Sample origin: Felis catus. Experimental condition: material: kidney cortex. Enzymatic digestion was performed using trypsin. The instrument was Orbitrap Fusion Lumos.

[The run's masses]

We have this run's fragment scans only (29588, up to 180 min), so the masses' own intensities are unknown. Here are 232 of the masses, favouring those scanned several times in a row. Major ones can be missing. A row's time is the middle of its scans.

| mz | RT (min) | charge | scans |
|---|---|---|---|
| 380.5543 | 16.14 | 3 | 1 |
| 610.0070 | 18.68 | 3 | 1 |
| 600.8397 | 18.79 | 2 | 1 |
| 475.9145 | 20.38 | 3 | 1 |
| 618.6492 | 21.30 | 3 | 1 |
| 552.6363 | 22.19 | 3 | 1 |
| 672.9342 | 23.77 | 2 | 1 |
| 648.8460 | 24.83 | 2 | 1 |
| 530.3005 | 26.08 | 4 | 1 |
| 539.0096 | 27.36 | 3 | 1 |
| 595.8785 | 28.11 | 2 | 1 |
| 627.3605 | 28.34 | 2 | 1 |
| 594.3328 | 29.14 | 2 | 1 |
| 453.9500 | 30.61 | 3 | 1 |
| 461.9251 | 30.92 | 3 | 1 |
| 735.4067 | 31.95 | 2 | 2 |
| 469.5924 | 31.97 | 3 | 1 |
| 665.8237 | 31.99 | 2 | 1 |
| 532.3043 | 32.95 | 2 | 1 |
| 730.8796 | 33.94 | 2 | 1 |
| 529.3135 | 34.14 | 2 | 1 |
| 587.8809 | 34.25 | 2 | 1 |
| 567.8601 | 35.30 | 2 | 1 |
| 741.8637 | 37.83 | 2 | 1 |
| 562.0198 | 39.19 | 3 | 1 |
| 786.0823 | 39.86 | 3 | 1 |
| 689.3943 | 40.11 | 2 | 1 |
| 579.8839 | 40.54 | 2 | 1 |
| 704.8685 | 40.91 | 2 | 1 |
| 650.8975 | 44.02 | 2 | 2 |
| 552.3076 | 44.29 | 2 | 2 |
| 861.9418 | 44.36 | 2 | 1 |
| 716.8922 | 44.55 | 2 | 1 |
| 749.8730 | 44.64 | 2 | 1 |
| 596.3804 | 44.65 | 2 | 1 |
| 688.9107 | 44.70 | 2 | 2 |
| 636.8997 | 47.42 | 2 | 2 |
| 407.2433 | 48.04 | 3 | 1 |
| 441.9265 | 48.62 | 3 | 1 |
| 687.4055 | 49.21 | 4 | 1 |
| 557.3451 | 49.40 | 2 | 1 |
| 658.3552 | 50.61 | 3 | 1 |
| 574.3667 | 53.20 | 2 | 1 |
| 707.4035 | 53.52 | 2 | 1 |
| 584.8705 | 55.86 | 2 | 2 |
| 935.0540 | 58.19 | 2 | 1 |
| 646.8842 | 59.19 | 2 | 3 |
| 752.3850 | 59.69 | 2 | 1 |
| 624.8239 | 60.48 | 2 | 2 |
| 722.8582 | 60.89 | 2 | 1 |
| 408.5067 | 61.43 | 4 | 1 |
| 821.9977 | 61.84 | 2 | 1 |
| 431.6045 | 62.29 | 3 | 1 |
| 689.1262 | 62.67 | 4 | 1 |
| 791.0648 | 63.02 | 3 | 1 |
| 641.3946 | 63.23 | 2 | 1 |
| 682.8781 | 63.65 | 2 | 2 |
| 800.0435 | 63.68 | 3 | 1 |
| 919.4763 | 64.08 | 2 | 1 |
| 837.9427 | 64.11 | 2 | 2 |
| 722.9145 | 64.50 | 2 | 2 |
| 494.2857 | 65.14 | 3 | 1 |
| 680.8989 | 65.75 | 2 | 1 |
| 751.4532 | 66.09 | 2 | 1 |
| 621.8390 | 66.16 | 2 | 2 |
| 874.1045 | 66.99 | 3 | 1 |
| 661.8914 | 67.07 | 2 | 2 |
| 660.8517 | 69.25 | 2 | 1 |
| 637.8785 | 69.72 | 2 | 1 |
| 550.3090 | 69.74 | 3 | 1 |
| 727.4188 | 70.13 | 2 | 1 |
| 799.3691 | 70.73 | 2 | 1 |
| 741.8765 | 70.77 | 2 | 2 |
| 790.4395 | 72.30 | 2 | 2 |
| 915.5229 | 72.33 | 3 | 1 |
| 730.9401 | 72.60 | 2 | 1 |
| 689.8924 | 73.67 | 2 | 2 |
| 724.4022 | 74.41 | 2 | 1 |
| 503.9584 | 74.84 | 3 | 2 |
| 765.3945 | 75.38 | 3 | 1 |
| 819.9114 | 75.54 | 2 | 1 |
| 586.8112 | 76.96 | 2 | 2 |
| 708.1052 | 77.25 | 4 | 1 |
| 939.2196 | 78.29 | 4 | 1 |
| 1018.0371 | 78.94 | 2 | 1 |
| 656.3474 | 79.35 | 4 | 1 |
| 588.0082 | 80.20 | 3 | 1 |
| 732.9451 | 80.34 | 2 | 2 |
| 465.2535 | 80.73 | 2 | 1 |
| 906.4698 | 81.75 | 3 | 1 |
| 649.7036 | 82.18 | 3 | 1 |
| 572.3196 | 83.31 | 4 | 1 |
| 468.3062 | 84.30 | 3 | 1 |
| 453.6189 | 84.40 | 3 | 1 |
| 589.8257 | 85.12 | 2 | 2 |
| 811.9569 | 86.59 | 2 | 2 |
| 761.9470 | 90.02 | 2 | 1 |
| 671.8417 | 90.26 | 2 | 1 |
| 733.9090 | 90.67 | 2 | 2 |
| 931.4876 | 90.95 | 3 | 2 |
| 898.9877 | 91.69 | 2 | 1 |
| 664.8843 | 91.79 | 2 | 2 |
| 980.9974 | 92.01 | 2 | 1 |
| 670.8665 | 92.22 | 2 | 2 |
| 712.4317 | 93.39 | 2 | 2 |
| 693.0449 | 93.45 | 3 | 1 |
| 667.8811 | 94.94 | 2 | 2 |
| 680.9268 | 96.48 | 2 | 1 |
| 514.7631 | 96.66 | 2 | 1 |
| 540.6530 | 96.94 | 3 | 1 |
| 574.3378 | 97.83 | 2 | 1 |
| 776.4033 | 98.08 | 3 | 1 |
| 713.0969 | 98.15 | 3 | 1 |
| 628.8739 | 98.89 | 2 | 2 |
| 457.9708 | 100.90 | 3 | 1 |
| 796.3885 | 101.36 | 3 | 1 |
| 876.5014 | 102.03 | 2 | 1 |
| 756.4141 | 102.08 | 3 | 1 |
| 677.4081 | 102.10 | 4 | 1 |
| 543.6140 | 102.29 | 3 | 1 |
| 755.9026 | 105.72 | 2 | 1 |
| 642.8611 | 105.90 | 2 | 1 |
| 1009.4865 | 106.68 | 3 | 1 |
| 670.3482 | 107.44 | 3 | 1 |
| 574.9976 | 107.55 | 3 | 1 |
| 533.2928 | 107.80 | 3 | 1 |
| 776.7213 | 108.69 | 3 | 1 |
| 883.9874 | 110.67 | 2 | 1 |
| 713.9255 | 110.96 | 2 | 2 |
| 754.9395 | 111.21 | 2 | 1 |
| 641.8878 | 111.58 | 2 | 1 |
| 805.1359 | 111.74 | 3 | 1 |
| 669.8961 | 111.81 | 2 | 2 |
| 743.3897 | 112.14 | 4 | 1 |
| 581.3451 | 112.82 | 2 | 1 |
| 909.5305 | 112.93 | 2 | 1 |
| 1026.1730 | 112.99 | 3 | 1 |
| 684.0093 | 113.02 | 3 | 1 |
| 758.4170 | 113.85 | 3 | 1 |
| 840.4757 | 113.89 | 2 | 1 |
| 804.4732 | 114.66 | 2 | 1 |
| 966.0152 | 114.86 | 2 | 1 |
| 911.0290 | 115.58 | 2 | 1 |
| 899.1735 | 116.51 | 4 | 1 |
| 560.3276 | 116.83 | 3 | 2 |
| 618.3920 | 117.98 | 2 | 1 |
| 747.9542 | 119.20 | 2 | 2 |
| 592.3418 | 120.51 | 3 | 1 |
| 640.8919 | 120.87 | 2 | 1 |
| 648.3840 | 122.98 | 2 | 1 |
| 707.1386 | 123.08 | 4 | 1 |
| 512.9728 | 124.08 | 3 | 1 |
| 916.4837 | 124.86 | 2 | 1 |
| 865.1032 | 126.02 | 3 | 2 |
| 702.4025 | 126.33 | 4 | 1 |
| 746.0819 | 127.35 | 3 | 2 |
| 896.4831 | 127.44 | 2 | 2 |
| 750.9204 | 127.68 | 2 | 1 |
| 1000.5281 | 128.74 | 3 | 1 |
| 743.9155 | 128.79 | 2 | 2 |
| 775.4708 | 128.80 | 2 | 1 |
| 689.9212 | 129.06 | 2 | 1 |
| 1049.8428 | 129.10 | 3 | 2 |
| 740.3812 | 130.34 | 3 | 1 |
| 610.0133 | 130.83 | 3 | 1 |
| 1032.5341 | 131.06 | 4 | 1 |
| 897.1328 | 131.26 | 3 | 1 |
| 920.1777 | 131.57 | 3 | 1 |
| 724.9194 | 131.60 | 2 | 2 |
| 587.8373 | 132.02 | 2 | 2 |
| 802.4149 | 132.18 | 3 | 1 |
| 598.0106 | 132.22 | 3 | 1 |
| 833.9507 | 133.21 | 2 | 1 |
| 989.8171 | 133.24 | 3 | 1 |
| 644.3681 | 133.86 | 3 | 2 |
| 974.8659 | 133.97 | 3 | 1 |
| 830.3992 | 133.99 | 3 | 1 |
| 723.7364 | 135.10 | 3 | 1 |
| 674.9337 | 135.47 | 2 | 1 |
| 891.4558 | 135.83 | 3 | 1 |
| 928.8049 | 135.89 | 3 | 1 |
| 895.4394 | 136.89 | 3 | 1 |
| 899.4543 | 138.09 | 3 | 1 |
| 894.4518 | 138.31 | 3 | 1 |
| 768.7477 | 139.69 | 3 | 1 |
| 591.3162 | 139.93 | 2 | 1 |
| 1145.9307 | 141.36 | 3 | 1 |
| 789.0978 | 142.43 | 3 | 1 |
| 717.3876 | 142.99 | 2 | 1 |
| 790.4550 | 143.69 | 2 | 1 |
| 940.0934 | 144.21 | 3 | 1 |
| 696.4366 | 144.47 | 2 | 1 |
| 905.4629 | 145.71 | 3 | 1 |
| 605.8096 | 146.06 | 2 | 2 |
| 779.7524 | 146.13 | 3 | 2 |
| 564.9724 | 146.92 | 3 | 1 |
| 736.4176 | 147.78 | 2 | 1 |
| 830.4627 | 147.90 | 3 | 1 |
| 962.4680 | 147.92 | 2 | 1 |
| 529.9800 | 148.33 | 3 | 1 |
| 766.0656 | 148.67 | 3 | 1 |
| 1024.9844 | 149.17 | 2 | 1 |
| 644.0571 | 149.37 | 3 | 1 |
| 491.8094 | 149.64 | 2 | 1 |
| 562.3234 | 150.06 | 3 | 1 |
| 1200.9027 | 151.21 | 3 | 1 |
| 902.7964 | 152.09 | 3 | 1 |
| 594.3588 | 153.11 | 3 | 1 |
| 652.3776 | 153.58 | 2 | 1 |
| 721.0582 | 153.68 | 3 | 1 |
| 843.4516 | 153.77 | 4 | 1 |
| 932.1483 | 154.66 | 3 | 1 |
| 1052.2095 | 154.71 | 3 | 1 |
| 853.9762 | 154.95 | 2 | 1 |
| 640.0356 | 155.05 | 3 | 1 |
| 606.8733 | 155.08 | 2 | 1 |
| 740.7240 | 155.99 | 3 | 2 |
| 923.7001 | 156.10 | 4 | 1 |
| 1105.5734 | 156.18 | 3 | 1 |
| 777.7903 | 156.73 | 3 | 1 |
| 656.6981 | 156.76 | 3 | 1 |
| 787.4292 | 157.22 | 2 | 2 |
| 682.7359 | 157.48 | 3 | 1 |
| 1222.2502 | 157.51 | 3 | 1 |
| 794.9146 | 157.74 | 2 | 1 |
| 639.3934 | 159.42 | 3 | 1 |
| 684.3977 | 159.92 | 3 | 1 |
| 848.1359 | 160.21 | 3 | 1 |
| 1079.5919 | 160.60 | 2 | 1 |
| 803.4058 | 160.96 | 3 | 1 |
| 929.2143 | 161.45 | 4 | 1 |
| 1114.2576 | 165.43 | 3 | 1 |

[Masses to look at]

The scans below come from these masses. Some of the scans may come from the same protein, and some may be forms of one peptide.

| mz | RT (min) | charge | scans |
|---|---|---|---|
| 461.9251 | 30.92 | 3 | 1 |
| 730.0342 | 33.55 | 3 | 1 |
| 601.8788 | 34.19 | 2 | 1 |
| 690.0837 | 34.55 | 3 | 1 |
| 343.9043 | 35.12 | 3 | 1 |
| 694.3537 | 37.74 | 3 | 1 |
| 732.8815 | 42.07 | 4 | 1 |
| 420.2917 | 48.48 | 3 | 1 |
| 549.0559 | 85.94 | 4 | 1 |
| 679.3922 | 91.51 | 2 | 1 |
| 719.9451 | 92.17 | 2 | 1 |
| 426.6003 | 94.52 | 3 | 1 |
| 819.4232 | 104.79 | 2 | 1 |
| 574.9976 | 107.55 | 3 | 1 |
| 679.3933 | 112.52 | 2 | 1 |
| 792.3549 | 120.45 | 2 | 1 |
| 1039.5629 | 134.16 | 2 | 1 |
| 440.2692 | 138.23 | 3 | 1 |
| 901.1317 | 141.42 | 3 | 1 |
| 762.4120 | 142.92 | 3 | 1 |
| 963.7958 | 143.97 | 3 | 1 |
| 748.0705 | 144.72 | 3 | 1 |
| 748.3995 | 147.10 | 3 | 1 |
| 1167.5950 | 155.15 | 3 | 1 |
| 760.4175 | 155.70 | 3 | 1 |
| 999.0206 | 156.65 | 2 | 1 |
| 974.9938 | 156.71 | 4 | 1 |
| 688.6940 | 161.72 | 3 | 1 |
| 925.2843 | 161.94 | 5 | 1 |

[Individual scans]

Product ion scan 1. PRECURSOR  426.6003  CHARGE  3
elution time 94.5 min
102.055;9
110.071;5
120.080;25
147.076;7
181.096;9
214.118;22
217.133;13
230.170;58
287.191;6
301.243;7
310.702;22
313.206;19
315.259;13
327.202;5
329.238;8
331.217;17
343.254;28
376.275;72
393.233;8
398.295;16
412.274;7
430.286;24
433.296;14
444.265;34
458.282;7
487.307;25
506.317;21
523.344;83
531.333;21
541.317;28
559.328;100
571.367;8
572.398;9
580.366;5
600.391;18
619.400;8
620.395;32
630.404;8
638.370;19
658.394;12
Best match: [+229.1629]-TVEVPFK[+229.1629] 95%
Peak identities: 102.055 is imm(E); 120.080 is imm(F); 230.170 is intact tag; 310.702 is y3++; 331.217 is b1; 376.275 is y1; 412.274 is b2-H2O; 430.286 is b2; 506.317 is y2-NH3; 523.344 is y2; 531.333 is a3; 541.317 is b3-H2O; 559.328 is b3; 620.395 is y3; 630.404 is a4; 658.394 is b4

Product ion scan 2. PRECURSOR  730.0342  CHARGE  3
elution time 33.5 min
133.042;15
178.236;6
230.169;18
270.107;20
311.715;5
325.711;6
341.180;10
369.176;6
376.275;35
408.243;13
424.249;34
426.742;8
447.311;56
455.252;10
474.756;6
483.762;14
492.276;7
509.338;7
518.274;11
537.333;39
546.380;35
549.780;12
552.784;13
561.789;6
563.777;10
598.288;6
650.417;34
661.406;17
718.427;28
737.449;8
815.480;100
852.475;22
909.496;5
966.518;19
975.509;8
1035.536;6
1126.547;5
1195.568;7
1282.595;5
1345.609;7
Best match: [+229.1629]-GHIISDGGC[+57.0215]SC[+57.0215]PGDVAK[+229.1629] 99%
Peak identities: 133.042 is imm(C(cam)); 230.169 is intact tag; 270.107 is internal-PGD; 325.711 is b4++; 369.176 is internal-PGDV; 376.275 is y1; 408.243 is y6++; 424.249 is b2; 426.742 is b6++; 447.311 is y2; 455.252 is b7++; 474.756 is b8-H2O++; 483.762 is b8++; 509.338 is a3; 537.333 is b3; 546.380 is y3; 563.777 is b9++; 598.288 is b10-H2O++; 650.417 is b4; 661.406 is y4; 718.427 is y5; 737.449 is b5; 815.480 is y6; 852.475 is b6; 909.496 is b7; 966.518 is b8; 975.509 is y7; 1126.547 is b9; 1195.568 is b10-H2O

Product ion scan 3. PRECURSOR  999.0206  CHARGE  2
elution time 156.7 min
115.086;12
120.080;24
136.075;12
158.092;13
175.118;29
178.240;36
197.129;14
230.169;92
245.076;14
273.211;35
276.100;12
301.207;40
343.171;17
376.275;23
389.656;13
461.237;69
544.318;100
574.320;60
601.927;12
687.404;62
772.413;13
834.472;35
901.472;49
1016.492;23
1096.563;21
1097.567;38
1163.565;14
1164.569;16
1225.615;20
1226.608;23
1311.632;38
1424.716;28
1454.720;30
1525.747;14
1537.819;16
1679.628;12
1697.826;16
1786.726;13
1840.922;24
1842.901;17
Best match: [+229.1629]-AC[+57.0215]LIFFDEIDAIGGAR 99%
Peak identities: 120.080 is imm(F); 158.092 is y1-NH3; 175.118 is y1; 230.169 is intact tag; 245.076 is internal-DE; 273.211 is a1; 301.207 is b1; 343.171 is y4-NH3; 461.237 is b2; 544.318 is y6; 574.320 is b3; 687.404 is b4; 834.472 is b5; 901.472 is y9; 1016.492 is y10; 1096.563 is b7; 1163.565 is y11; 1164.569 is y11 iso1; 1225.615 is b8; 1226.608 is b8 iso1

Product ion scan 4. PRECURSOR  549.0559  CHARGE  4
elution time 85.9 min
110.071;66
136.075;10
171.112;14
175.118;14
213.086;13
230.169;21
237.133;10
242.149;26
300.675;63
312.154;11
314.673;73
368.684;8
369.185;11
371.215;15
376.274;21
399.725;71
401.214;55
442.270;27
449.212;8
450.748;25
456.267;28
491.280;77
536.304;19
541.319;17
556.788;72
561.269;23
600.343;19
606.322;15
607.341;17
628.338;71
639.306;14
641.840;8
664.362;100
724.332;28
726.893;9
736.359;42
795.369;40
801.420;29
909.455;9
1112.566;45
Best match: [+229.1629]-GFGHIGIAVPDVHGAC[+57.0215]K[+229.1629] 99%
Peak identities: 110.071 is imm(H); 171.112 is internal-IG; 213.086 is internal-PD; 230.169 is intact tag; 237.133 is internal-VH; 242.149 is internal-GIA; 312.154 is internal-VPD; 314.673 is b4++; 371.215 is b5++; 376.274 is y1; 399.725 is b6++; 401.214 is y5++; 449.212 is internal-PDVH; 450.748 is y6++; 456.267 is b7++; 491.280 is b3; 536.304 is y2; 541.319 is b9++; 556.788 is y8++; 600.343 is a4; 606.322 is y9++; 607.341 is y3; 628.338 is b4; 641.840 is y10++; 664.362 is y4; 726.893 is y12++; 801.420 is y5; 1112.566 is y8

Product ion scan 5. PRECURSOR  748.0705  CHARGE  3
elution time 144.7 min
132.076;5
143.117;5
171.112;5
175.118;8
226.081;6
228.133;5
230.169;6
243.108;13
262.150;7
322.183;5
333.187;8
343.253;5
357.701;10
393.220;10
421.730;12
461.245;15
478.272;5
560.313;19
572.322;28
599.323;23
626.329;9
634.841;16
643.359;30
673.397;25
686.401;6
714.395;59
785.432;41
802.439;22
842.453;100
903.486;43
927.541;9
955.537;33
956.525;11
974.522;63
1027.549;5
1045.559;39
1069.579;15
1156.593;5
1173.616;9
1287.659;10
Best match: [+229.1629]-LNDAAAGLNQAATELVQASR 99%
Peak identities: 143.117 is internal-GL-CO; 171.112 is internal-GL; 175.118 is y1; 228.133 is internal-LN; 230.169 is intact tag; 243.108 is internal-NQ; 262.150 is y2; 333.187 is y3; 343.253 is b1; 461.245 is y4; 560.313 is y5; 572.322 is b3; 626.329 is b4-NH3; 643.359 is b4; 673.397 is y6; 686.401 is a5; 714.395 is b5; 785.432 is b6; 802.439 is y7; 842.453 is b7; 903.486 is y8; 927.541 is a8; 955.537 is b8; 974.522 is y9; 1027.549 is y10-H2O; 1045.559 is y10; 1069.579 is b9; 1156.593 is y11-NH3; 1173.616 is y11; 1287.659 is y12

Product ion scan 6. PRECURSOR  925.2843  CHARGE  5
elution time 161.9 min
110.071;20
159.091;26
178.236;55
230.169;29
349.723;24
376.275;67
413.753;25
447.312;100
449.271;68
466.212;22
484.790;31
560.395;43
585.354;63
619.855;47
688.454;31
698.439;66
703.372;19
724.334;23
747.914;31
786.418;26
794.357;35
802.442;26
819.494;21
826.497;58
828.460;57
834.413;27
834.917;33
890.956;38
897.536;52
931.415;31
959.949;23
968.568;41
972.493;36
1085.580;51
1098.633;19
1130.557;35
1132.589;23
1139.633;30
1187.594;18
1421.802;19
Best match: [+229.1629]-QNLLQAAGNVGQASGELLQQIGESDTDPHFQDVLMQLAK[+229.1629] 90%
Peak identities: 110.071 is imm(H); 230.169 is intact tag; 376.275 is y1; 447.312 is y2; 560.395 is y3; 585.354 is b3; 688.454 is y4; 698.439 is b4; 819.494 is y5; 826.497 is b5; 828.460 is y12++; 834.413 is y20+++; 897.536 is b6; 968.568 is b7; 1130.557 is y18++; 1139.633 is b9; 1421.802 is y10

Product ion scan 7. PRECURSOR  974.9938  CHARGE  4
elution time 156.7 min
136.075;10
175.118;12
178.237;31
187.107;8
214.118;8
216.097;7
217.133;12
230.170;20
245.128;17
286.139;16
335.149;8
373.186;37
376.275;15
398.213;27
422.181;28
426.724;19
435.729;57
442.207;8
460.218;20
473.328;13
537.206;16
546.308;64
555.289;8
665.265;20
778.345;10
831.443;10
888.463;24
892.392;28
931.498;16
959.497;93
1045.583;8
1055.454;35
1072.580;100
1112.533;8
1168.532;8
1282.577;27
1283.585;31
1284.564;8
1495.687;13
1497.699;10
Best match: [+229.1629]-TTNPSTGALPFQSLSVADLGDVNVNLYNLQDSC[+57.0215]R selected as M+1 90%
Peak identities: 136.075 is imm(Y); 175.118 is y1; 187.107 is internal-SV; 214.118 is internal-VN; 216.097 is internal-TN; 217.133 is internal-PF-CO; 230.170 is intact tag; 245.128 is internal-PF; 286.139 is internal-PST; 335.149 is y2; 373.186 is internal-PFQ; 422.181 is y3; 460.218 is internal-PFQS; 537.206 is y4; 546.308 is b3; 665.265 is y5; 778.345 is y6; 831.443 is b6; 888.463 is b7; 892.392 is y7; 931.498 is a8; 959.497 is b8; 1055.454 is y8; 1072.580 is b9; 1168.532 is y9; 1282.577 is y10; 1283.585 is y10 iso1; 1495.687 is y12

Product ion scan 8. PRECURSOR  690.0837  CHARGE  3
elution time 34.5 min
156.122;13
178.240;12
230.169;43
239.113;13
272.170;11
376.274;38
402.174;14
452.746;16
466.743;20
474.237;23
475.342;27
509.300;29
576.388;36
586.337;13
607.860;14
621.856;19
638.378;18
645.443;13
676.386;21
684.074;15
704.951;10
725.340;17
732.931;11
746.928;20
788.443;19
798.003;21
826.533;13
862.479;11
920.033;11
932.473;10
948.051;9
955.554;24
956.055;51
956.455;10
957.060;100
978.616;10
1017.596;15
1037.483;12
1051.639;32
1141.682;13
Best match: [+229.1629]-EDSVK[+229.1629]PGAHLTVK[+229.1629] 99%
Peak identities: 230.169 is intact tag; 376.274 is y1; 474.237 is b2; 475.342 is y2; 509.300 is b5++; 576.388 is y3; 586.337 is b7++; 621.856 is b8++; 684.074 is parent-H2O+++; 704.951 is y9++; 746.928 is b10++; 788.443 is b11-H2O++; 798.003 is y11++; 826.533 is y5; 1017.596 is b5; 1051.639 is y8

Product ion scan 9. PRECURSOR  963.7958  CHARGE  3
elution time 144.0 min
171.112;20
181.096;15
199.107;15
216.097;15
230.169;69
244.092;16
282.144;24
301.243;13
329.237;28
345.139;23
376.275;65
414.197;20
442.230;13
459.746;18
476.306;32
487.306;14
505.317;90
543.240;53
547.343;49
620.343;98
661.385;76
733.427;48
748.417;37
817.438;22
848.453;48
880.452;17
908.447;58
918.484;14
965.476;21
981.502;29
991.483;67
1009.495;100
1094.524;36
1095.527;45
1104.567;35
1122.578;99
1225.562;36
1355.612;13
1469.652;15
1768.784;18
Best match: [+229.1629]-VFANSC[+57.0215]TLPTTNEMMDDIDEK[+229.1629] 99%
Peak identities: 171.112 is internal-PT-CO; 181.096 is internal-PT-H2O; 199.107 is internal-PT; 216.097 is internal-TN; 230.169 is intact tag; 244.092 is internal-NE; 301.243 is a1; 329.237 is b1; 345.139 is internal-TNE; 376.275 is y1; 414.197 is internal-PTTN; 476.306 is b2; 487.306 is y2-H2O; 505.317 is y2; 543.240 is internal-PTTNE; 547.343 is b3; 620.343 is y3; 661.385 is b4; 733.427 is y4; 748.417 is b5; 848.453 is y5; 880.452 is a6; 908.447 is b6; 981.502 is a7; 1009.495 is b7; 1094.524 is y7; 1095.527 is y7 iso1; 1104.567 is b8-H2O; 1122.578 is b8; 1225.562 is y8

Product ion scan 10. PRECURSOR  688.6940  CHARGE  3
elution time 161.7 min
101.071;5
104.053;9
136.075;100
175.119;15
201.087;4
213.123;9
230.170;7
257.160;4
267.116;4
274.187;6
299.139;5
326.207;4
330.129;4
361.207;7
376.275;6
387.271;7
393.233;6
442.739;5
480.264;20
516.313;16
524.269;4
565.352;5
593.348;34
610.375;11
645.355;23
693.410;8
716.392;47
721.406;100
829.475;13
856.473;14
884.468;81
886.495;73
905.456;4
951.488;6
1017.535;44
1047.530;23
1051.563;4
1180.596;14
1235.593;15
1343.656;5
Best match: [+229.1629]-YSLQYYMGLAEELVR 99%
Peak identities: 101.071 is imm(Q); 104.053 is imm(M); 136.075 is imm(Y); 175.119 is y1; 201.087 is internal-AE; 230.170 is intact tag; 257.160 is y2-NH3; 274.187 is y2; 330.129 is internal-AEE; 387.271 is y3; 393.233 is b1; 480.264 is b2; 516.313 is y4; 565.352 is a3; 593.348 is b3; 645.355 is y5; 693.410 is a4; 716.392 is y6; 721.406 is b4; 829.475 is y7; 856.473 is a5; 884.468 is b5; 886.495 is y8; 1017.535 is y9; 1047.530 is b6; 1180.596 is y10; 1235.593 is b8; 1343.656 is y11

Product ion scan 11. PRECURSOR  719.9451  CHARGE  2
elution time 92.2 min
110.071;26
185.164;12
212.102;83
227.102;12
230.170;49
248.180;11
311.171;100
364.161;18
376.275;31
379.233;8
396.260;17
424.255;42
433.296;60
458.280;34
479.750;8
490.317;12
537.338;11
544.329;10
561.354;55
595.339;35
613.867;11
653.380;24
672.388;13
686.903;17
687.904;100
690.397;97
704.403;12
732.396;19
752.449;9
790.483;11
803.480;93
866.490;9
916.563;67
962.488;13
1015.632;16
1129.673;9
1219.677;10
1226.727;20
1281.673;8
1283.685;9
Best match: IVPNVLLEQGK[+229.1629] 99%
Peak identities: 185.164 is a2; 212.102 is internal-PN; 230.170 is intact tag; 311.171 is internal-VPN; 376.275 is y1; 396.260 is a4; 424.255 is b4; 433.296 is y2; 537.338 is internal-PNVLL; 544.329 is y3-NH3; 561.354 is y3; 613.867 is y9++; 672.388 is y4-H2O; 690.397 is y4; 803.480 is y5; 916.563 is y6; 1015.632 is y7; 1129.673 is y8; 1226.727 is y9

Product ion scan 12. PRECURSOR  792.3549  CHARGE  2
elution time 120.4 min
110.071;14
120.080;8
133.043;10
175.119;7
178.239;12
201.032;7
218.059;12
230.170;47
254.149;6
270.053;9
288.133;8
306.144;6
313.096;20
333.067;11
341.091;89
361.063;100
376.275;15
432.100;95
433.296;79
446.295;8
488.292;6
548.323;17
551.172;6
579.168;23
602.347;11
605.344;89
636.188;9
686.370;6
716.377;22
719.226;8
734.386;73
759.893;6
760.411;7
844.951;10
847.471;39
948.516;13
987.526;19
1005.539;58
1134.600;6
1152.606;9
Best match: unidentified

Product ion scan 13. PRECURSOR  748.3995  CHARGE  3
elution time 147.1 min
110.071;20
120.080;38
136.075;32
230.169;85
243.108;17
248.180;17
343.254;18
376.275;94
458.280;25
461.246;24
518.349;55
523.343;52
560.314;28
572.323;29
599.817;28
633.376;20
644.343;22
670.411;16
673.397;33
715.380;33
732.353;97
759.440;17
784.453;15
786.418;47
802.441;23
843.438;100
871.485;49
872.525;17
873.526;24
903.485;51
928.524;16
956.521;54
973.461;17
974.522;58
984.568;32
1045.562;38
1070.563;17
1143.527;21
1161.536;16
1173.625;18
Relative to scan 5, this peptide measures about 0.99 Da heavier. The peaks in common include scan 5's y4, y5, y6, y7, y8, y9, y10 and y11. Shifted by that mass: that scan's b4 to 644.343, b5 to 715.380, b6 to 786.418, b7 to 843.438, b8 to 956.521.
Best match: [+229.1629]-LN[+0.9840]DAAAGLNQAATELVQASR 95%
Peak identities: 230.169 is intact tag; 243.108 is internal-NQ; 343.254 is b1; 458.280 is b2; 461.246 is y4; 560.314 is y5; 644.343 is b4; 673.397 is y6; 715.380 is b5; 786.418 is b6; 802.441 is y7; 843.438 is b7; 903.485 is y8; 928.524 is a8; 956.521 is b8; 974.522 is y9; 1045.562 is y10; 1070.563 is b9; 1173.625 is y11

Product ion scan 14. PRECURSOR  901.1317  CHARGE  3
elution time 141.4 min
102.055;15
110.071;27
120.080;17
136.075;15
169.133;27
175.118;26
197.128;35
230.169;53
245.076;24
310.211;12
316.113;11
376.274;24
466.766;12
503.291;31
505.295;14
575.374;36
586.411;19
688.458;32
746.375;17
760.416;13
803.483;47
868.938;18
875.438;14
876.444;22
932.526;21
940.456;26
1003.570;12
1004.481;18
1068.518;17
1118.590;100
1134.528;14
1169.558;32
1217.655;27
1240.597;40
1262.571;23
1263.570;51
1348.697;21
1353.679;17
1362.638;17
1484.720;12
Best match: [+229.1629]-VFVLDEADVMIATQGHQDQSIR 99%
Peak identities: 102.055 is imm(E); 110.071 is imm(H); 120.080 is imm(F); 175.118 is y1; 230.169 is intact tag; 245.076 is internal-DE; 316.113 is internal-DEA; 503.291 is y4; 575.374 is b3; 688.458 is b4; 746.375 is y6; 803.483 is b5; 932.526 is b6; 940.456 is y8; 1003.570 is b7; 1068.518 is y9; 1118.590 is b8; 1169.558 is y10; 1217.655 is b9; 1240.597 is y11; 1348.697 is b10; 1353.679 is y12; 1484.720 is y13

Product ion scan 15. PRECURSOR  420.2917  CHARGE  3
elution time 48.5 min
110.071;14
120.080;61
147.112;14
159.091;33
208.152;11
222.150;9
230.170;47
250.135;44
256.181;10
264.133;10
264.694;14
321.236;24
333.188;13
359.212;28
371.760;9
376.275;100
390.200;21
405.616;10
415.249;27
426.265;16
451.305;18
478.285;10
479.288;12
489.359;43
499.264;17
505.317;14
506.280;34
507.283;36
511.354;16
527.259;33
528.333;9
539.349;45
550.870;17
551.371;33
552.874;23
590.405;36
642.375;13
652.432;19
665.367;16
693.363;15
Best match: [+229.1629]-RGILTLK[+229.1629] 99%
Peak identities: 222.150 is b2++; 230.170 is intact tag; 376.275 is y1; 426.265 is b2-NH3; 489.359 is y2; 539.349 is b3-NH3; 590.405 is y3; 652.432 is b4-NH3

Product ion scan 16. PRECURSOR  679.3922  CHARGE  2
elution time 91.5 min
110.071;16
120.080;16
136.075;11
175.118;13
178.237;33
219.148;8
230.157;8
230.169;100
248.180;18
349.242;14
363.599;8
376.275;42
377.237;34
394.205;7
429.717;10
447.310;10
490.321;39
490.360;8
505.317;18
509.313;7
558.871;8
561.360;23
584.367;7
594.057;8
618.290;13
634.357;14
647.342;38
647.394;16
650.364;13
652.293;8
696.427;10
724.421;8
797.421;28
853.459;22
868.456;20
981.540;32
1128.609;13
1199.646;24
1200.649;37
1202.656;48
Best match: [+229.1629]-FLAYEEK[+229.1629] 99%
Peak identities: 120.080 is imm(F); 136.075 is imm(Y); 230.169 is intact tag; 349.242 is a1; 376.275 is y1; 377.237 is b1; 490.321 is b2; 505.317 is y2; 561.360 is b3; 634.357 is y3; 696.427 is a4; 724.421 is b4; 797.421 is y4; 853.459 is b5; 868.456 is y5; 981.540 is y6

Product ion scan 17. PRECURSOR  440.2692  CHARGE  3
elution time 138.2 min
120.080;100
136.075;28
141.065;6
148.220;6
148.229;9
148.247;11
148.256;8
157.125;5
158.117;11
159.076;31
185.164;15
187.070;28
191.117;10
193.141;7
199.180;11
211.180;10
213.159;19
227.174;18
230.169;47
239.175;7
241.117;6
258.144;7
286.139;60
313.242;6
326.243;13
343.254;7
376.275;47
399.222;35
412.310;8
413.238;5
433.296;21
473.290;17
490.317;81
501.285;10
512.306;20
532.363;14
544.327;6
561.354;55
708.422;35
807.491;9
Best match: DAVLLVFANK[+229.1629] 99%
Peak identities: 120.080 is imm(F); 159.076 is a2; 185.164 is internal-VL-CO; 187.070 is b2; 199.180 is internal-LL-CO; 213.159 is internal-VL; 227.174 is internal-LL; 230.169 is intact tag; 258.144 is a3; 286.139 is b3; 326.243 is internal-VLL; 376.275 is y1; 399.222 is b4; 473.290 is y2-NH3; 490.317 is y2; 512.306 is b5; 544.327 is y3-NH3; 561.354 is y3; 708.422 is y4; 807.491 is y5

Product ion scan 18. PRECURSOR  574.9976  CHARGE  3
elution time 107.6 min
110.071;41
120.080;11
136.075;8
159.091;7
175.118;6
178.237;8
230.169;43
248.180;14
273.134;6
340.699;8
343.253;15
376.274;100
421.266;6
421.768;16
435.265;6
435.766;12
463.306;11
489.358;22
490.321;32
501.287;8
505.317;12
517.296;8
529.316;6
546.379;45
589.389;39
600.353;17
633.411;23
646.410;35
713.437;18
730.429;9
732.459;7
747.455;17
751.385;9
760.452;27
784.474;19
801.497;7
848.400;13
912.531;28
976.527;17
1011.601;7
Best match: [+229.1629]-LFVGNTDNSGLK[+229.1629] 99%
Peak identities: 120.080 is imm(F); 230.169 is intact tag; 343.253 is b1; 376.274 is y1; 489.358 is y2; 490.321 is b2; 546.379 is y3; 589.389 is b3; 633.411 is y4; 646.410 is b4; 730.429 is y5-NH3; 732.459 is a5; 747.455 is y5; 760.452 is b5; 976.527 is b7

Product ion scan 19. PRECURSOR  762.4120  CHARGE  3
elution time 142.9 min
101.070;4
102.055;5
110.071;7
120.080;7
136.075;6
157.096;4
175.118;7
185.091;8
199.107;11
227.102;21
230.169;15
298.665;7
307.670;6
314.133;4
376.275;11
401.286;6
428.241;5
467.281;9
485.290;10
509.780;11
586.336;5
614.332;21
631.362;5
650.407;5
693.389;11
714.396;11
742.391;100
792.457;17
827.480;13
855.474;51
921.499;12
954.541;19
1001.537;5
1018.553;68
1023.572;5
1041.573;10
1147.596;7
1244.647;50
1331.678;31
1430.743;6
Best match: [+229.1629]-GPTEQLVSPEPEVYEILR 99%
Peak identities: 101.070 is imm(Q); 102.055 is imm(E); 136.075 is imm(Y); 157.096 is internal-SP-CO; 175.118 is y1; 185.091 is internal-SP; 199.107 is internal-PT; 227.102 is internal-PE; 230.169 is intact tag; 314.133 is internal-SPE; 401.286 is y3; 467.281 is b3-H2O; 485.290 is b3; 509.780 is y8++; 586.336 is a4; 614.332 is b4; 693.389 is y5; 714.396 is a5; 742.391 is b5; 792.457 is y6; 827.480 is a6; 855.474 is b6; 921.499 is y7; 954.541 is b7; 1018.553 is y8; 1023.572 is b8-H2O; 1041.573 is b8; 1147.596 is y9; 1244.647 is y10; 1331.678 is y11; 1430.743 is y12

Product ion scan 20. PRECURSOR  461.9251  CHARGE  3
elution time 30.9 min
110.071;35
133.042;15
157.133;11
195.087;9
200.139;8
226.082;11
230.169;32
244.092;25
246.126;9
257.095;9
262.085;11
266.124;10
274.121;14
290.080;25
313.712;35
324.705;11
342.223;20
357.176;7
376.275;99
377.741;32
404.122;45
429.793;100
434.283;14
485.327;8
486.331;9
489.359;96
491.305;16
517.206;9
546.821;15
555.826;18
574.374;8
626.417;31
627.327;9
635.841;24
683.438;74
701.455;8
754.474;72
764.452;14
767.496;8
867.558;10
Best match: LC[+57.0215]ENIAGHLK[+229.1629] 99%
Peak identities: 110.071 is imm(H); 133.042 is imm(C(cam)); 195.087 is internal-GH; 226.082 is internal-EN-H2O; 230.169 is intact tag; 244.092 is internal-EN; 246.126 is a2; 262.085 is internal-C[+57.0215]E-CO; 266.124 is internal-AGH; 274.121 is b2; 290.080 is internal-C[+57.0215]E; 313.712 is y3++; 342.223 is y4++; 357.176 is internal-ENI; 376.275 is y1; 377.741 is y5++; 404.122 is internal-C[+57.0215]EN; 434.283 is y6++; 489.359 is y2; 491.305 is y7++; 517.206 is b4; 546.821 is y8-H2O++; 555.826 is y8++; 626.417 is y3; 627.327 is y9-NH3++; 635.841 is y9++; 683.438 is y4; 754.474 is y5; 867.558 is y6

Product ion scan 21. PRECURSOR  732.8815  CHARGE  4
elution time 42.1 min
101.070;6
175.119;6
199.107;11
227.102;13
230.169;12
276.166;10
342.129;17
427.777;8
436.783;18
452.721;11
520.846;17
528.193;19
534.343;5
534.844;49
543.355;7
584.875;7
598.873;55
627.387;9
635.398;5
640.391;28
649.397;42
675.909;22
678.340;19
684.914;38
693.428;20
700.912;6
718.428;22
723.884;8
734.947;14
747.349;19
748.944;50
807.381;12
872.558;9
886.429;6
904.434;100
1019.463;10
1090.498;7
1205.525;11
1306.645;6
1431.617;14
Best match: [+229.1629]-K[+229.1629]TPSPVQTAQPEDADPESSVETR selected as M+1 99%
Peak identities: 101.070 is imm(Q); 175.119 is y1; 199.107 is internal-TP; 227.102 is internal-PE; 230.169 is intact tag; 276.166 is y2; 342.129 is internal-PED; 427.777 is b4-H2O++; 436.783 is b4++; 452.721 is y8++; 528.193 is internal-PEDAD; 534.844 is b6++; 598.873 is b7++; 640.391 is b8-H2O++; 649.397 is b8++; 675.909 is b9-H2O++; 678.340 is y6; 684.914 is b9++; 748.944 is b10++; 807.381 is y7; 872.558 is b4; 886.429 is y8-H2O; 904.434 is y8; 1019.463 is y9; 1090.498 is y10; 1205.525 is y11; 1431.617 is y13

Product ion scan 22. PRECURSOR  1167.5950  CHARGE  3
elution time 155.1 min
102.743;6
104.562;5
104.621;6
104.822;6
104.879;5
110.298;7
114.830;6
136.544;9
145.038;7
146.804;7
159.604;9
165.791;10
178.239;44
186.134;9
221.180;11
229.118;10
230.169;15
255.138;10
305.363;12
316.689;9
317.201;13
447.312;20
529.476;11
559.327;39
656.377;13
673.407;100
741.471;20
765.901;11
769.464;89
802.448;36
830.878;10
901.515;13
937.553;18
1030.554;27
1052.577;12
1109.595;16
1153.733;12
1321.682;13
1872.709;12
Best match: [+229.1629]-SLEPLPAN[+0.9840]GPDFGALGEEAEFVEVEPEAK[+229.1629] 90%
Peak identities: 229.118 is internal-VE; 230.169 is intact tag; 317.201 is b1; 447.312 is y2; 559.327 is b3; 656.377 is b4; 673.407 is y4; 741.471 is a5; 769.464 is b5; 802.448 is y5; 901.515 is y6; 937.553 is b7; 1030.554 is y7; 1052.577 is b8; 1109.595 is b9; 1321.682 is b11

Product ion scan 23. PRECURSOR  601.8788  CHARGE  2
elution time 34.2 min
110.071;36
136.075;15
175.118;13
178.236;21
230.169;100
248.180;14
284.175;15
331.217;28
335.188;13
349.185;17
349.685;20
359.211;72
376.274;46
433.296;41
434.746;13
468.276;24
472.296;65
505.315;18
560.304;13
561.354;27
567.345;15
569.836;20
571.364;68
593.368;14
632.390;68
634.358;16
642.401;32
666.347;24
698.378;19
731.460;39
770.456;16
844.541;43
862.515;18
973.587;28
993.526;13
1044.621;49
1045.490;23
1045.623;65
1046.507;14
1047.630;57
Best match: [+229.1629]-ELVAQGK[+229.1629] 98%
Peak identities: 230.169 is intact tag; 331.217 is a1; 359.211 is b1; 376.274 is y1; 433.296 is y2; 472.296 is b2; 561.354 is y3; 571.364 is b3; 593.368 is parent-NH3++; 632.390 is y4; 642.401 is b4; 731.460 is y5; 770.456 is b5; 844.541 is y6

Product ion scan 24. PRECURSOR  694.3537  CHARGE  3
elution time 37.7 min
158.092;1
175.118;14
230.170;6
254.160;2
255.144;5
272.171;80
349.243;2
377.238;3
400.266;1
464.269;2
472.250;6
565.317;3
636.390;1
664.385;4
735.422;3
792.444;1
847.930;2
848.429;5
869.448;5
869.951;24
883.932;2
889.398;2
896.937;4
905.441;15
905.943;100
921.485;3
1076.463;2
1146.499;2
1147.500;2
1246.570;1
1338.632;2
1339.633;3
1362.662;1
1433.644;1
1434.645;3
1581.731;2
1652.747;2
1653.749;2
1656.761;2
Best match: [+229.1629]-FSTVAGESGSADTVRDPR 99%
Peak identities: 158.092 is y1-NH3; 175.118 is y1; 230.170 is intact tag; 254.160 is y2-H2O; 255.144 is y2-NH3; 272.171 is y2; 349.243 is a1; 377.238 is b1; 464.269 is b2; 472.250 is internal-DTVR; 565.317 is b3; 636.390 is a4; 664.385 is b4; 735.422 is b5; 792.444 is b6; 847.930 is b15++; 896.937 is b16-NH3++; 905.441 is b16++; 921.485 is b7; 1338.632 is b12

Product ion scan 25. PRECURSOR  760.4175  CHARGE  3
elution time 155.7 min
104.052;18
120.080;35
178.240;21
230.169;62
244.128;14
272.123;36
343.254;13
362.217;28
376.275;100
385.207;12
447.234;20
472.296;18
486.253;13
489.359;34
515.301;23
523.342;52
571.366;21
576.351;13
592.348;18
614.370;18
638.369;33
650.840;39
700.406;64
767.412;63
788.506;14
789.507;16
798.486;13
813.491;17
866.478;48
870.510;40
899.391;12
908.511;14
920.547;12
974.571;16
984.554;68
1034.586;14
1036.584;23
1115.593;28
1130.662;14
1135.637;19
Best match: [+229.1629]-LEVELGNMQGLVEDFK[+229.1629] 99%
Peak identities: 104.052 is imm(M); 120.080 is imm(F); 230.169 is intact tag; 343.254 is b1; 376.275 is y1; 472.296 is b2; 523.342 is y2; 571.366 is b3; 638.369 is y3; 700.406 is b4; 767.412 is y4; 813.491 is b5; 866.478 is y5; 870.510 is b6; 984.554 is b7; 1036.584 is y7; 1115.593 is b8

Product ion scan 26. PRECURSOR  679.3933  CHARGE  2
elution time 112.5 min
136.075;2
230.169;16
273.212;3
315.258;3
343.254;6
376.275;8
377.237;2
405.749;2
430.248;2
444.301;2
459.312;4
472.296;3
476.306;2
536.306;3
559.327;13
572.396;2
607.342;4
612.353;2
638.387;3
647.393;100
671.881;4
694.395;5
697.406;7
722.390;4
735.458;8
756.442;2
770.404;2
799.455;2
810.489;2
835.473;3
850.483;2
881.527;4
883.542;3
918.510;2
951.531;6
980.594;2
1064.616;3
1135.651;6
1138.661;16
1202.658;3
Best match: [+229.1629]-LTDYLM[+15.9949]K[+229.1629] 99%
Peak identities: 136.075 is imm(Y); 230.169 is intact tag; 315.258 is a1; 343.254 is b1; 376.275 is y1; 444.301 is b2; 459.312 is y2-CH4SO; 559.327 is b3; 572.396 is y3-CH4SO; 647.393 is parent-CH4SO++; 694.395 is a4; 722.390 is b4; 735.458 is y4-CH4SO; 799.455 is y4; 835.473 is b5; 850.483 is y5-CH4SO; 918.510 is b6-CH4SO; 951.531 is y6-CH4SO

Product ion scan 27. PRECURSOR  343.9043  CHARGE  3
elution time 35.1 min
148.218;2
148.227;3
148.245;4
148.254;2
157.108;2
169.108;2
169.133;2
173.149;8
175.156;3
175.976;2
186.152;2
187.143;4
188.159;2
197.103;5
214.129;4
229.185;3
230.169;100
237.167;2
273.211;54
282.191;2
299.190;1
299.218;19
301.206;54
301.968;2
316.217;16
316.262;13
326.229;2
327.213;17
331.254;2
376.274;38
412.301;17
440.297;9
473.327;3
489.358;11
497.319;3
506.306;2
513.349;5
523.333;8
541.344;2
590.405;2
Against scan 15, this peptide measures about 229.16 Da lighter. The peaks in common include scan 15's y1, y2 and y3.
Best match: RGILTLK[+229.1629] 99%
Peak identities: 197.103 is b2-NH3; 214.129 is b2; 230.169 is intact tag; 299.218 is a3; 327.213 is b3; 376.274 is y1; 412.301 is a4; 440.297 is b4; 489.358 is y2; 513.349 is a5; 523.333 is b5-H2O; 541.344 is b5; 590.405 is y3

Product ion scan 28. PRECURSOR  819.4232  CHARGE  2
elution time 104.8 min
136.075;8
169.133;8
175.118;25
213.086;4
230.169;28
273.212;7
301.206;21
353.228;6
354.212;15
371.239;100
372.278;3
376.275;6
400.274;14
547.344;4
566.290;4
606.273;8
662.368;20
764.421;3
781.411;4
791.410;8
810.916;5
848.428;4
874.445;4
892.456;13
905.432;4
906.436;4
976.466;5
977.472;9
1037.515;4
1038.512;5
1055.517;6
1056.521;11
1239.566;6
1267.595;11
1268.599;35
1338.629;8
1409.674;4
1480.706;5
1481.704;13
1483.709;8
Best match: [+229.1629]-AVFDETYPDPVR 99%
Peak identities: 136.075 is imm(Y); 175.118 is y1; 213.086 is internal-PD; 230.169 is intact tag; 273.212 is a1; 301.206 is b1; 353.228 is y3-H2O; 354.212 is y3-NH3; 371.239 is y3; 372.278 is a2; 400.274 is b2; 547.344 is b3; 566.290 is y5-NH3; 662.368 is b4; 791.410 is b5; 874.445 is b6-H2O; 892.456 is b6; 976.466 is y8; 1037.515 is b7-H2O; 1038.512 is b7-H2O iso1; 1055.517 is b7; 1267.595 is b9

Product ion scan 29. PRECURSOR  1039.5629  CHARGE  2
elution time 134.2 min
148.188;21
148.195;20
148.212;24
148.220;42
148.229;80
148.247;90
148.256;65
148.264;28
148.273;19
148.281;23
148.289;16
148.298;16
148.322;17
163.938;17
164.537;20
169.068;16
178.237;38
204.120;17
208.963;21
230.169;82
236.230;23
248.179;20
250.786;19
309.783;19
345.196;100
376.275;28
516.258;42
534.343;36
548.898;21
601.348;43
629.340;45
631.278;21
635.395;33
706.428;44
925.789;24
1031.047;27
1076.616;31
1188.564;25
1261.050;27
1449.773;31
Best match: [+229.1629]-N[+0.9840]GNLPEFGEAIATASK[+229.1629] 98%
Peak identities: 230.169 is intact tag; 345.196 is b1; 376.275 is y1; 516.258 is b3; 534.343 is y3; 601.348 is a4; 629.340 is b4; 635.395 is y4; 706.428 is y5; 1031.047 is parent-NH3++; 1076.616 is y9; 1188.564 is b9; 1449.773 is y12

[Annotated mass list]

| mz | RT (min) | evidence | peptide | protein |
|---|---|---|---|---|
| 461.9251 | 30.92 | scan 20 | LC[+57.0215]ENIAGHLK[+229.1629] | CAT |
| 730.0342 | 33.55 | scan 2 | [+229.1629]-GHIISDGGC[+57.0215]SC[+57.0215]PGDVAK[+229.1629] | GMPR2 |
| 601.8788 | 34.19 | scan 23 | [+229.1629]-ELVAQGK[+229.1629] | TLN1 |
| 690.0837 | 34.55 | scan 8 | [+229.1629]-EDSVK[+229.1629]PGAHLTVK[+229.1629] | HNRNPA3 |
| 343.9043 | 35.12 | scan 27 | RGILTLK[+229.1629] | ACTB |
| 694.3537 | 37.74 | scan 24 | [+229.1629]-FSTVAGESGSADTVRDPR | CAT |
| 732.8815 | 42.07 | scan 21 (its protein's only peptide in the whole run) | [+229.1629]-K[+229.1629]TPSPVQTAQPEDADPESSVETR selected as M+1 | GYPA (rests on one peptide) |
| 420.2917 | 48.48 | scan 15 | [+229.1629]-RGILTLK[+229.1629] | ACTB |
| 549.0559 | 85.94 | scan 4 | [+229.1629]-GFGHIGIAVPDVHGAC[+57.0215]K[+229.1629] | GLO1 |
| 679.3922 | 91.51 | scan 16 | [+229.1629]-FLAYEEK[+229.1629] | GLO1 |
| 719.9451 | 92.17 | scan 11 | IVPNVLLEQGK[+229.1629] | Citrate synthase (A0ABI7ZYG6) |
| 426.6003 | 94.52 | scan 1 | [+229.1629]-TVEVPFK[+229.1629] | GMPR2 |
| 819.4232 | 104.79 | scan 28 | [+229.1629]-AVFDETYPDPVR | AARS1 |
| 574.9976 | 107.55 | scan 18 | [+229.1629]-LFVGNTDNSGLK[+229.1629] | MFGE8 |
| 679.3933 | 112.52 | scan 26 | [+229.1629]-LTDYLM[+15.9949]K[+229.1629] | ACTB |
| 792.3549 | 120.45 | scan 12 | not assigned | - |
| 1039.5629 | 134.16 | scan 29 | [+229.1629]-N[+0.9840]GNLPEFGEAIATASK[+229.1629] | TLN1 |
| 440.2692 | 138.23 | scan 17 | DAVLLVFANK[+229.1629] | ARF3 |
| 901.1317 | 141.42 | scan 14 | [+229.1629]-VFVLDEADVMIATQGHQDQSIR | DDX19A |
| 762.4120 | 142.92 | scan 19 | [+229.1629]-GPTEQLVSPEPEVYEILR | PPM1B |
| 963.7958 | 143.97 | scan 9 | [+229.1629]-VFANSC[+57.0215]TLPTTNEMMDDIDEK[+229.1629] | Flavin-containing monooxygenase (A0ABI7WA93) |
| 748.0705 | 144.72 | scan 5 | [+229.1629]-LNDAAAGLNQAATELVQASR | TLN1 |
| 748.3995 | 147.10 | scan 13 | [+229.1629]-LN[+0.9840]DAAAGLNQAATELVQASR | TLN1 |
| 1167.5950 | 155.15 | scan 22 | [+229.1629]-SLEPLPAN[+0.9840]GPDFGALGEEAEFVEVEPEAK[+229.1629] | SAMM50 |
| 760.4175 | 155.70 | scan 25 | [+229.1629]-LEVELGNMQGLVEDFK[+229.1629] | KRT8 (or a close relative) |
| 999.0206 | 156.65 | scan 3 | [+229.1629]-AC[+57.0215]LIFFDEIDAIGGAR | PSMC2 |
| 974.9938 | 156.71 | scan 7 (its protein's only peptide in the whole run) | [+229.1629]-TTNPSTGALPFQSLSVADLGDVNVNLYNLQDSC[+57.0215]R selected as M+1 | AGMAT (rests on one peptide) |
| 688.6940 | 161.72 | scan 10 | [+229.1629]-YSLQYYMGLAEELVR | pyruvate carboxylase (A0ABI8ASF2) |
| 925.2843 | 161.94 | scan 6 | [+229.1629]-QNLLQAAGNVGQASGELLQQIGESDTDPHFQDVLMQLAK[+229.1629] | TLN1 |

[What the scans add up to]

- Scans 1 and 2: 2 peptides of GMP reductase (GMPR2, A0ABI8A1I7). These scans cover residues 186-202 and 264-270 of its 320 residues.
- Scans 4 and 16: 2 peptides of Lactoylglutathione lyase (GLO1, A0ABI7ZTD3). These scans cover residues 72-78 and 124-140 of its 184 residues.
- Scans 5, 6, 13, 23 and 29: 4 peptides of Talin 1 (TLN1, A0ABI7X3T2). These scans cover residues 635-673, 1242-1261, 1416-1431 and 2369-2375 of its 2541 residues.
- Scans 15, 26 and 27: 2 peptides of Actin, cytoplasmic 1 (ACTB, A0ABI7WIJ4). These scans cover residues 62-68 and 185-191 of its 375 residues.
- Scans 20 and 24: 2 peptides of Catalase (CAT, A0ABI7Z787). These scans cover residues 163-180 and 509-518 of its 577 residues.